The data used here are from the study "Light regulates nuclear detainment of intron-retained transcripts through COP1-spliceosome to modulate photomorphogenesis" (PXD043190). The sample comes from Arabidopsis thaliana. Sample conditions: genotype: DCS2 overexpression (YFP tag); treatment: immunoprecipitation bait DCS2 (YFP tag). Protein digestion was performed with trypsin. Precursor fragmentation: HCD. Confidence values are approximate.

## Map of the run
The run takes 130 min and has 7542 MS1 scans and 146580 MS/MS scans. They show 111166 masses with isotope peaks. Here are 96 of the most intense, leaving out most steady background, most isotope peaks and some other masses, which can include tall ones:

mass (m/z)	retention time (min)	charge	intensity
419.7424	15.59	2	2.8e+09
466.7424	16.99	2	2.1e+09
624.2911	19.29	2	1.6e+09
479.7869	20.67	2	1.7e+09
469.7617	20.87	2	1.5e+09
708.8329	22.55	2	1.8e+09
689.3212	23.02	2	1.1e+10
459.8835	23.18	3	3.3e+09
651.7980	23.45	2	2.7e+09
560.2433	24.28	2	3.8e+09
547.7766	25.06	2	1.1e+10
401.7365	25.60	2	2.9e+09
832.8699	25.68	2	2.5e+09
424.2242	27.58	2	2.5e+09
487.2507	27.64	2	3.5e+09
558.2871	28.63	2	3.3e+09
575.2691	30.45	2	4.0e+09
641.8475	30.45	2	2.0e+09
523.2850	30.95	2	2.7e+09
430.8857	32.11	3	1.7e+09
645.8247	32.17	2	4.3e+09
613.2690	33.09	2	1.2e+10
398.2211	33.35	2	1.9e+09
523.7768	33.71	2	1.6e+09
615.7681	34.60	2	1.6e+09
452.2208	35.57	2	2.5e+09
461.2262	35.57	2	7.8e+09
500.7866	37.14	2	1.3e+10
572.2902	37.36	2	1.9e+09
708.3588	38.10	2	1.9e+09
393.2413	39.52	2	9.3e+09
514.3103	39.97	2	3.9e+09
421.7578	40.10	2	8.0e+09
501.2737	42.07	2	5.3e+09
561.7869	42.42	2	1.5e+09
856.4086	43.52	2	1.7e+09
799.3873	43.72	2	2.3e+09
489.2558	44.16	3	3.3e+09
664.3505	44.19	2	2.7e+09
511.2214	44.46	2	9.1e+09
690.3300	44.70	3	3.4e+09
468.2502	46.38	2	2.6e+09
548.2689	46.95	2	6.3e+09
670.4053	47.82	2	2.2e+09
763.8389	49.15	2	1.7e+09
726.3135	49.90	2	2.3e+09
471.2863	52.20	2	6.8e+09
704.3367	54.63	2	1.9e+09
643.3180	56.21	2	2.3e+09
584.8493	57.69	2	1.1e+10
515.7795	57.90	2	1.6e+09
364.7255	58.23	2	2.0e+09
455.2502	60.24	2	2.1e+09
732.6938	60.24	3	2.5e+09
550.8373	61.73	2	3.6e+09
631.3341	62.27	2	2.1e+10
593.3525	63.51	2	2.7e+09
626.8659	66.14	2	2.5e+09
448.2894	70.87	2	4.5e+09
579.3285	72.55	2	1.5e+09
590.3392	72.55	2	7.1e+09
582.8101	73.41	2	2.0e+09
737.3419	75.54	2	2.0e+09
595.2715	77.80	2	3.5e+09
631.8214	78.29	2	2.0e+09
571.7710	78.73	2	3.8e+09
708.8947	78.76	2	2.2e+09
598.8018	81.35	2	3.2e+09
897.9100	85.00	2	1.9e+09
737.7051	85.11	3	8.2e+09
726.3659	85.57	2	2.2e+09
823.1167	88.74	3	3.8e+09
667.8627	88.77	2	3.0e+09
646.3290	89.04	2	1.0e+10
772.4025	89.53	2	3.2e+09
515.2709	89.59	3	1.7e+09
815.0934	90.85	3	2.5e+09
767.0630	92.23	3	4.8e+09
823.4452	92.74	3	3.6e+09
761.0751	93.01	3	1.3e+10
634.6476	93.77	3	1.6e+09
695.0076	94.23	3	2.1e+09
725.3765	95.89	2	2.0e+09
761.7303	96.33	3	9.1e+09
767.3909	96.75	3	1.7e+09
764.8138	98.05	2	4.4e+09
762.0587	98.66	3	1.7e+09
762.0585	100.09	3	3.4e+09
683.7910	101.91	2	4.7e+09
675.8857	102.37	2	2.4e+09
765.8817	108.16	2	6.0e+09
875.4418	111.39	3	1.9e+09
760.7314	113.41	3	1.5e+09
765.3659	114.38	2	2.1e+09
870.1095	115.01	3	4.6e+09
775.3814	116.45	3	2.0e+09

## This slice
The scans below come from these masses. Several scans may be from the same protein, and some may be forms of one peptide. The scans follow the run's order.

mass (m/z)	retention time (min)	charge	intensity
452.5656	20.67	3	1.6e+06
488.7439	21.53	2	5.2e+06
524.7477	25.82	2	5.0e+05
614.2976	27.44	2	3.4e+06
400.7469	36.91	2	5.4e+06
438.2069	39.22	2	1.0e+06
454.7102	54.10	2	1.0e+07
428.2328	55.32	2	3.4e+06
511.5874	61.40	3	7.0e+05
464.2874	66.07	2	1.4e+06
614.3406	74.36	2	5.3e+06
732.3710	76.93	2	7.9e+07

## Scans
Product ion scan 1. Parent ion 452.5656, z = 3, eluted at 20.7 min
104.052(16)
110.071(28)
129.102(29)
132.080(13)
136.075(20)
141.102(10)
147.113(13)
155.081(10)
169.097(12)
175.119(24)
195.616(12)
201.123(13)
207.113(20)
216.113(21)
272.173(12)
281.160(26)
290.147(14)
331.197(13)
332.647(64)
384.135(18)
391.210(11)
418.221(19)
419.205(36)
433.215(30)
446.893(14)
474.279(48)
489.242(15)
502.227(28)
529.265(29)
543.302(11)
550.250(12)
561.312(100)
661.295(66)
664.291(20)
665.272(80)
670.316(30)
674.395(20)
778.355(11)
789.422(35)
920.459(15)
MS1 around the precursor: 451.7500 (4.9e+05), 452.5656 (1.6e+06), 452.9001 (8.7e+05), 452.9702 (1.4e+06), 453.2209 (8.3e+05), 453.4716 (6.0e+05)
Peptide candidates: {"QAVHMDISGNRK": "99%"}
Protein: Small ribosomal subunit protein eS7x (RPS7C, Q8LD03)
Fragment ions: y1 +K at 147.113, y4 +GNR at 474.279, y5 +S at 561.312, y5^2 at 281.160, y6 +I at 674.395, y7 +D at 789.422, y8 +M at 920.459, y9^2 +H at 529.265, y1-18 at 129.102, y5-18 at 543.302, b4-18 at 418.221, b4-17 at 419.205, b5-17 at 550.250, b6-18 at 664.291, b6-17 at 665.272, b6-18^2 at 332.647, b7-17 at 778.355, p-17^3 at 446.893, int IS at 201.123, int HMD at 384.135, immonium M at 104.052, immonium H at 110.071

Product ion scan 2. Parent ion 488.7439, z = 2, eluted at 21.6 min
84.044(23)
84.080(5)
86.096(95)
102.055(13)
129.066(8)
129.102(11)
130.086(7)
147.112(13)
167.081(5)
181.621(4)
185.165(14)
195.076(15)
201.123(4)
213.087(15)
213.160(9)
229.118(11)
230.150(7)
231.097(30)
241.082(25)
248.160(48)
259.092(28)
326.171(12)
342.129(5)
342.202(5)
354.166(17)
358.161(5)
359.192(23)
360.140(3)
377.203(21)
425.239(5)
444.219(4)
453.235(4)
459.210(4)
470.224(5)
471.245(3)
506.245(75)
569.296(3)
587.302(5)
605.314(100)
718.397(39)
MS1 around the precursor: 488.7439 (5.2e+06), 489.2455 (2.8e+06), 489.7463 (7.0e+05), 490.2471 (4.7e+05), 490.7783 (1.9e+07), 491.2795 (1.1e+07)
Peptide candidates: {"EEIVEETK": "99%"}
Protein: Plasma membrane-associated cation-binding protein 1 (PCAP1, Q96262)
Fragment ions: y1 +K at 147.112, y2 +T at 248.160, y3 +E at 377.203, y4 +E at 506.245, y5 +V at 605.314, y6 +I at 718.397, b2 +EE at 259.092, b4 +IV at 471.245, y1-18 at 129.102, y1-17 at 130.086, y2-18 at 230.150, y3-18 at 359.192, y5-18 at 587.302, b2-18 at 241.082, b3-18 at 354.166, b4-18 at 453.235, a1 at 102.055, a2 at 231.097, int IV-28 at 185.165, int VE-28 at 201.123, int IV at 213.160, int VE at 229.118, int EET-18 at 342.129, int EIV at 342.202, int VEE at 358.161, int EET at 360.140, int VEET at 459.210, immonium E-18 at 84.044, immonium K-17 at 84.080, immonium L/I at 86.096

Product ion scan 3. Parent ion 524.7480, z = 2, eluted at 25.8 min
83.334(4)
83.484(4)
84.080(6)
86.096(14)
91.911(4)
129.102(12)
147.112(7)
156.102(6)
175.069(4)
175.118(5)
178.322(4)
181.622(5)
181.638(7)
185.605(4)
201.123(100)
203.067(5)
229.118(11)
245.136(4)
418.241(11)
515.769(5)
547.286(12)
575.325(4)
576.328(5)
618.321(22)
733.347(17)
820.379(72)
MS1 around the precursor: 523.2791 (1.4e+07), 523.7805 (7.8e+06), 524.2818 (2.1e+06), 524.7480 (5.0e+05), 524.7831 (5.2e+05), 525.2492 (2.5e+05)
Peptide candidates: {"DISDAETAAR": "99%"}
Protein: Probable protein phosphatase 2C 11 (At1g43900, Q8VZN9)
Fragment ions: y1 +R at 175.118, y4 +TAA at 418.241, y5 +E at 547.286, y6 +A at 618.321, y7 +D at 733.347, y8 +S at 820.379, b2 +DI at 229.118, a2 at 201.123, int SD-28 at 175.069, int SD at 203.067, immonium L/I at 86.096

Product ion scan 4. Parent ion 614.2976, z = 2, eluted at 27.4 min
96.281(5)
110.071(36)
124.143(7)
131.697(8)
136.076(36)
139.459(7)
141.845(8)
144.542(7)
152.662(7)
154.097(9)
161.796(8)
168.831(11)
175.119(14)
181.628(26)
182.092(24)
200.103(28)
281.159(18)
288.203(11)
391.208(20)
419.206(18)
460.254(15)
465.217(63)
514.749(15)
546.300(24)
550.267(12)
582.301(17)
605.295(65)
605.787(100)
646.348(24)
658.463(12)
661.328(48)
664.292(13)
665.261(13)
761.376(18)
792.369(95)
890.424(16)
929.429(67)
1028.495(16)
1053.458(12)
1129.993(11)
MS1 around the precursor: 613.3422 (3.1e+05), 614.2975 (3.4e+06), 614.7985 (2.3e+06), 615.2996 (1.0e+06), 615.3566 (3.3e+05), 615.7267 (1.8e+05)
Against scan 1, this peptide measures about 128.09 Da lighter. Shifted by that mass, divided by the ion's charge: that scan's y6 to 546.300 (y5 here), y7 to 661.328 (y6 here), y8 to 792.369 (y7 here), y9^2 to 465.217 (y8^2 here).
Peptide candidates: {"QAVHMDISGNR": "99%"}
Protein: Small ribosomal subunit protein eS7x (RPS7C, Q8LD03)
Fragment ions: y1 +R at 175.119, y5 at 546.300, y6 +D at 661.328, y7 +M at 792.369, y8 +H at 929.429, y8^2 at 465.217, y9 +V at 1028.495, y9^2 at 514.749, y10^2 +A at 550.267, b2 +QA at 200.103, b2-18 at 182.092, b3-18 at 281.159, b4-17 at 419.206, b6-18 at 664.292, p-18^2 at 605.295, p-17^2 at 605.787, immonium H at 110.071

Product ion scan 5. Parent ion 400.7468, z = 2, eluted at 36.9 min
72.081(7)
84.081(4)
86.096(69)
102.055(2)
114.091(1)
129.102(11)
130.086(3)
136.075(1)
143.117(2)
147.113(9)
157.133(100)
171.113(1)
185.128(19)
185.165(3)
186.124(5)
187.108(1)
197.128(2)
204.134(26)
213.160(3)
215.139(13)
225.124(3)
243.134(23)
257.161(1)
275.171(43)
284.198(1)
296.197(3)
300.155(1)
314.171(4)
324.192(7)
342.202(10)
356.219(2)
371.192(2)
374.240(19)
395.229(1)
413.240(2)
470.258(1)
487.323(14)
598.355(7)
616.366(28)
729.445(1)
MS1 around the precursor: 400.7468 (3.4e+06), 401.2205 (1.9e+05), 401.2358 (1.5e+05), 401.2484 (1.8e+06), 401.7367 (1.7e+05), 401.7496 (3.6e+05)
Peptide candidates: {"AIELVAGK": "99%"}
Protein: Protein DUF642 L-GALACTONO-1,4-LACTONE-RESPONSIVE GENE 2 (DGR2, Q94F20)
Fragment ions: y1 +K at 147.113, y2 +G at 204.134, y3 +A at 275.171, y4 +V at 374.240, y5 +L at 487.323, y6 +E at 616.366, y7 +I at 729.445, b2 +AI at 185.128, b3 +E at 314.171, y1-18 at 129.102, y1-17 at 130.086, y2-18 at 186.124, y2-17 at 187.108, y3-18 at 257.161, y6-18 at 598.355, y7-18^2 at 356.219, a2 at 157.133, int VA-28 at 143.117, int VA at 171.113, int LV-28 at 185.165, int LV at 213.160, int IE-28 at 215.139, int IE-18 at 225.124, int IE at 243.134, int LVA at 284.198, int ELV-18 at 324.192, int ELV at 342.202, int ELVA at 413.240, immonium V at 72.081, immonium K-17 at 84.081, immonium L/I at 86.096, immonium E at 102.055

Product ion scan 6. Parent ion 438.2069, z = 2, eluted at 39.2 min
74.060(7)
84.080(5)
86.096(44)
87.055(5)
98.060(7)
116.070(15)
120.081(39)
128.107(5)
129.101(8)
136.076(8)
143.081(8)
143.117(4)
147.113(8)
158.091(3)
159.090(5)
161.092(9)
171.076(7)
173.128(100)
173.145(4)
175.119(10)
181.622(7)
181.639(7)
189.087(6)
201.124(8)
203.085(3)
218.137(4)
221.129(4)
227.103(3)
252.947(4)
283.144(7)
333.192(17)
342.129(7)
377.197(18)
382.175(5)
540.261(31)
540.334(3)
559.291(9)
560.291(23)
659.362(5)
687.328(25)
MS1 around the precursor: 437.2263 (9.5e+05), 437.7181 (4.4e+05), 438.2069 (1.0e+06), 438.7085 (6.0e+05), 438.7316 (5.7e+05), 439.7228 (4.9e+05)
Peptide candidates: {"STFYAMR": "95%"}
Protein: Protein DUF642 L-GALACTONO-1,4-LACTONE-RESPONSIVE GENE 2 (DGR2, Q94F20) (or a close relative)
Fragment ions: y1 +R at 175.119, y3 +AM at 377.197, y4 +Y at 540.261, y5 +F at 687.328, b2 +ST at 189.087, y1-17 at 158.091, b2-18 at 171.076, a2 at 161.092, int FYA at 382.175, immonium T at 74.060, immonium F at 120.081, immonium Y at 136.076

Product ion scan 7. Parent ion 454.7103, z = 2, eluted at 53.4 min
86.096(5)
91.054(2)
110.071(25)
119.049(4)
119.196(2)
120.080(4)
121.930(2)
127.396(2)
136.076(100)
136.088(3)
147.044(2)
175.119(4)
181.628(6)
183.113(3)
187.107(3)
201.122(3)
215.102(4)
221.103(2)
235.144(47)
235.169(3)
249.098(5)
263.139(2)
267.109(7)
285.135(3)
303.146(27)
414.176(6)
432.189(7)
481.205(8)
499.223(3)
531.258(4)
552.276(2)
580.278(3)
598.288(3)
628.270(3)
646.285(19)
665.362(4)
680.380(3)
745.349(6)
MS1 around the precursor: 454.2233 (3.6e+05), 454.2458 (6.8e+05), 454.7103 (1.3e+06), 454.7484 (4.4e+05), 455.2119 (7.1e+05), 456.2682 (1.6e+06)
Peptide candidates: {"YVDVEHF": "99%"}
Protein: Protein DUF642 L-GALACTONO-1,4-LACTONE-RESPONSIVE GENE 2 (DGR2, Q94F20) (or a close relative)
Fragment ions: y2 +HF at 303.146, y3 +E at 432.189, y4 +V at 531.258, y5 +D at 646.285, y6 +V at 745.349, b2 +YV at 263.139, y2-18 at 285.135, y3-18 at 414.176, y5-18 at 628.270, a2 at 235.144, int VD-28 at 187.107, int VD at 215.102, int EH-18 at 249.098, int EH at 267.109, int DVEH at 481.205, immonium H at 110.071, immonium F at 120.080, immonium Y at 136.076

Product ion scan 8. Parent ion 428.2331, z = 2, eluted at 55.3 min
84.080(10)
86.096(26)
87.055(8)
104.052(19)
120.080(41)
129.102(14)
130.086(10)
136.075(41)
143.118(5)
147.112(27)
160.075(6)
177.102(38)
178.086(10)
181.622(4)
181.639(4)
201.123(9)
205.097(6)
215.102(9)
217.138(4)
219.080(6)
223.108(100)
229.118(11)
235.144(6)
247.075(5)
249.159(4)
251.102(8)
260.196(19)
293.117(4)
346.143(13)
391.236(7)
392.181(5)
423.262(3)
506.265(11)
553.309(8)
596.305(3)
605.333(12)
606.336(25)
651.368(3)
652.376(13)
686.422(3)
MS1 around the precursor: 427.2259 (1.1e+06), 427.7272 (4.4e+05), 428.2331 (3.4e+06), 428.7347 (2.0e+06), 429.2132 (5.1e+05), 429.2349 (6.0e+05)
Peptide candidates: {"GFVEYIK": "90%"}
Protein: Protein DUF642 L-GALACTONO-1,4-LACTONE-RESPONSIVE GENE 2 (DGR2, Q94F20) (or a close relative)
Fragment ions: y1 +K at 147.112, y2 +I at 260.196, y3 +Y at 423.262, y5 +VE at 651.368, b2 +GF at 205.097, y1-18 at 129.102, y1-17 at 130.086, a2 at 177.102, int VEY at 392.181, immonium K-17 at 84.080, immonium L/I at 86.096, immonium F at 120.080, immonium Y at 136.075

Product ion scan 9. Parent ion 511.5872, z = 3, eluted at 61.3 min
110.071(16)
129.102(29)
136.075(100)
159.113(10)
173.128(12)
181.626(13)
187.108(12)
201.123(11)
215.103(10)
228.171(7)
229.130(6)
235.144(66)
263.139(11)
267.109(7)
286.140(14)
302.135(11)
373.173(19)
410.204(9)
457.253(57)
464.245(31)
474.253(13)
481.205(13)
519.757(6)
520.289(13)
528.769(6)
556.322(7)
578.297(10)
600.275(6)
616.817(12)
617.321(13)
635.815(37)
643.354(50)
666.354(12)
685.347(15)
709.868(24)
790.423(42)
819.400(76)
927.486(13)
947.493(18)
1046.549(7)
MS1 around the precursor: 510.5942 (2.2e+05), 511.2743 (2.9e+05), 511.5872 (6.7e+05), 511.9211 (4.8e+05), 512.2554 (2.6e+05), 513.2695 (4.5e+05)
Peptide candidates: {"YVDVEHFSVPQGR": "99%"}
Protein: Protein DUF642 L-GALACTONO-1,4-LACTONE-RESPONSIVE GENE 2 (DGR2, Q94F20) (or a close relative)
Fragment ions: y4 at 457.253, y4^2 at 229.130, y5 +V at 556.322, y6 +S at 643.354, y7 +F at 790.423, y8 +H at 927.486, y8^2 at 464.245, y9^2 +E at 528.769, y10^2 +V at 578.297, y11^2 +D at 635.815, y12^2 +V at 685.347, b2 +YV at 263.139, y9-18^2 at 519.757, a2 at 235.144, int SV-28 at 159.113, int SV at 187.108, int VD at 215.103, int EH at 267.109, int DVEH at 481.205, immonium H at 110.071, immonium Y at 136.075

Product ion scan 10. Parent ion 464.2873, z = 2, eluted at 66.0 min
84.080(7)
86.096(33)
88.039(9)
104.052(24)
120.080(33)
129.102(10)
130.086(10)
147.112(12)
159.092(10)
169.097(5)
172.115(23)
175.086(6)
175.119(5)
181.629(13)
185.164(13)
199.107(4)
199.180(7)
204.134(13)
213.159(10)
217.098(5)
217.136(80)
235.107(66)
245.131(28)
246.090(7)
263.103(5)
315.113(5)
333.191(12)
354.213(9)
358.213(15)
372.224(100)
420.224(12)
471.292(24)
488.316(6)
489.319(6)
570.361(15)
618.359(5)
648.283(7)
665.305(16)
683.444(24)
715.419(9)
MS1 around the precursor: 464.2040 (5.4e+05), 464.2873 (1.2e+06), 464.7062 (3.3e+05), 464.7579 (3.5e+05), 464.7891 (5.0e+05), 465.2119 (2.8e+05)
Peptide candidates: {"MLLVVPAGK": "99%"}
Protein: Protein DUF642 L-GALACTONO-1,4-LACTONE-RESPONSIVE GENE 2 (DGR2, Q94F20) (or a close relative)
Fragment ions: y1 +K at 147.112, y2 +G at 204.134, y4 +PA at 372.224, y5 +V at 471.292, y6 +V at 570.361, y7 +L at 683.444, b2 +ML at 245.131, b3 +L at 358.213, y1-18 at 129.102, y1-17 at 130.086, y4-18 at 354.213, a2 at 217.136, int PA at 169.097, int LV-28 at 185.164, int LV at 213.159, immonium K-17 at 84.080, immonium L/I at 86.096, immonium M at 104.052

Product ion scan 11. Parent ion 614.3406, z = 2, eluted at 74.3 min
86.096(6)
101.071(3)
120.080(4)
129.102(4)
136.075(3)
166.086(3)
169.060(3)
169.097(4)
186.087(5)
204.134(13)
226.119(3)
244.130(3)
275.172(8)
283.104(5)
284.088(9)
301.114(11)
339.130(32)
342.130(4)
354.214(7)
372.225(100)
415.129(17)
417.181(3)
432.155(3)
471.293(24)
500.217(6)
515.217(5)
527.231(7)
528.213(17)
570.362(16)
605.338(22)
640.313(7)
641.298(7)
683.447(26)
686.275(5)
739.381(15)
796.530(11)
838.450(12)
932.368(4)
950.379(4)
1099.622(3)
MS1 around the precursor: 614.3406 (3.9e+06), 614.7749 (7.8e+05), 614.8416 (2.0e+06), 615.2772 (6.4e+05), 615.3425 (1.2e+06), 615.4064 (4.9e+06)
Against scan 10, the neutral mass is about 300.11 Da heavier. Shared peaks include scan 10's y2, y4, y5, y6 and y7.
Peptide candidates: {"QGDMLLVVPAGK": "99%"}
Protein: Protein DUF642 L-GALACTONO-1,4-LACTONE-RESPONSIVE GENE 2 (DGR2, Q94F20) (or a close relative)
Fragment ions: y2 +GK at 204.134, y3 +A at 275.172, y4 +P at 372.225, y5 +V at 471.293, y6 +V at 570.362, y7 +L at 683.447, y8 +L at 796.530, y11 +GDM at 1099.622, b2 +QG at 186.087, b3 +D at 301.114, b4 +M at 432.155, y1-18 at 129.102, y4-18 at 354.214, b2-17 at 169.060, b3-18 at 283.104, b3-17 at 284.088, b4-17 at 415.129, b5-18 at 527.231, b5-17 at 528.213, b6-18 at 640.313, b6-17 at 641.298, b7-18 at 739.381, b8-18 at 838.450, a1 at 101.071, p-18^2 at 605.338, int PA at 169.097, int PAG at 226.119, int GDML at 417.181, immonium L/I at 86.096

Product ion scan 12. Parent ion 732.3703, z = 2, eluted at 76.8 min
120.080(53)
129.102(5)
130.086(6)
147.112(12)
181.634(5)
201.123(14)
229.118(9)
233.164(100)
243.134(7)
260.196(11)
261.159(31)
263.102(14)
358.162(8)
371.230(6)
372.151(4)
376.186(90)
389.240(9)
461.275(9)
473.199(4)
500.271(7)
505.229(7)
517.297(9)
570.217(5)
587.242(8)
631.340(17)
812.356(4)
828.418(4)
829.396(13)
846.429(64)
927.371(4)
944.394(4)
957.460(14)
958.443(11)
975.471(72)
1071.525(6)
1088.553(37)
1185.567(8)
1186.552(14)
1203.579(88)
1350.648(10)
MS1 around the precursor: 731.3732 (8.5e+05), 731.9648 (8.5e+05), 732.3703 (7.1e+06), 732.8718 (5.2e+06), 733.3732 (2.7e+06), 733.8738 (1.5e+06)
Peptide candidates: {"LFDLENTNQELK": "99%"}
Protein: Small ribosomal subunit protein eS7x (RPS7C, Q8LD03) (or a close relative)
Fragment ions: y1 +K at 147.112, y2 +L at 260.196, y3 +E at 389.240, y4 +Q at 517.297, y5 +N at 631.340, y7 +NT at 846.429, y8 +E at 975.471, y9 +L at 1088.553, y10 +D at 1203.579, y11 +F at 1350.648, b2 +LF at 261.159, b3 +D at 376.186, y1-18 at 129.102, y1-17 at 130.086, y3-18 at 371.230, y4-17 at 500.271, y7-18 at 828.418, y7-17 at 829.396, y8-18 at 957.460, y8-17 at 958.443, y9-17 at 1071.525, y10-18 at 1185.567, a2 at 233.164, int DL-28 at 201.123, int DL at 229.118, int LE at 243.134, int FD at 263.102, int DLE at 358.162, int NQE at 372.151, int TNQE at 473.199, int FDLE at 505.229, immonium F at 120.080

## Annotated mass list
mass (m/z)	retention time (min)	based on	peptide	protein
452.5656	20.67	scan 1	QAVHMDISGNRK	RPS7C
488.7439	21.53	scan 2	EEIVEETK	PCAP1
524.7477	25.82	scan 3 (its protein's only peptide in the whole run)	DISDAETAAR	At1g43900 (rests on one peptide)
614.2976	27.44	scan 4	QAVHMDISGNR	RPS7C
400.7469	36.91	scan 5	AIELVAGK	DGR2
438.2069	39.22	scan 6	STFYAMR	DGR2 (or a close relative)
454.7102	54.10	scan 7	YVDVEHF	DGR2 (or a close relative)
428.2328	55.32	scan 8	GFVEYIK	DGR2 (or a close relative)
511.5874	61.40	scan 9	YVDVEHFSVPQGR	DGR2 (or a close relative)
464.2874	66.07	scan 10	MLLVVPAGK	DGR2 (or a close relative)
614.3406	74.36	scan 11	QGDMLLVVPAGK	DGR2 (or a close relative)
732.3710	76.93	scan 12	LFDLENTNQELK	RPS7C (or a close relative)

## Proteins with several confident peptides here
- Scans 1, 4 and 12: 3 peptides of Small ribosomal subunit protein eS7x (RPS7C, Q8LD03). These scans cover residues 27-38 and 48-59 of its 190 residues. 1 of the peptides could also come from a close relative.
- Scans 5, 6, 7, 8, 9, 10 and 11: 7 peptides of Protein DUF642 L-GALACTONO-1,4-LACTONE-RESPONSIVE GENE 2 (DGR2, Q94F20). These scans cover residues 63-69, 74-85, 243-255, 257-264 and 340-346 of its 369 residues. 6 of the peptides could also come from a close relative.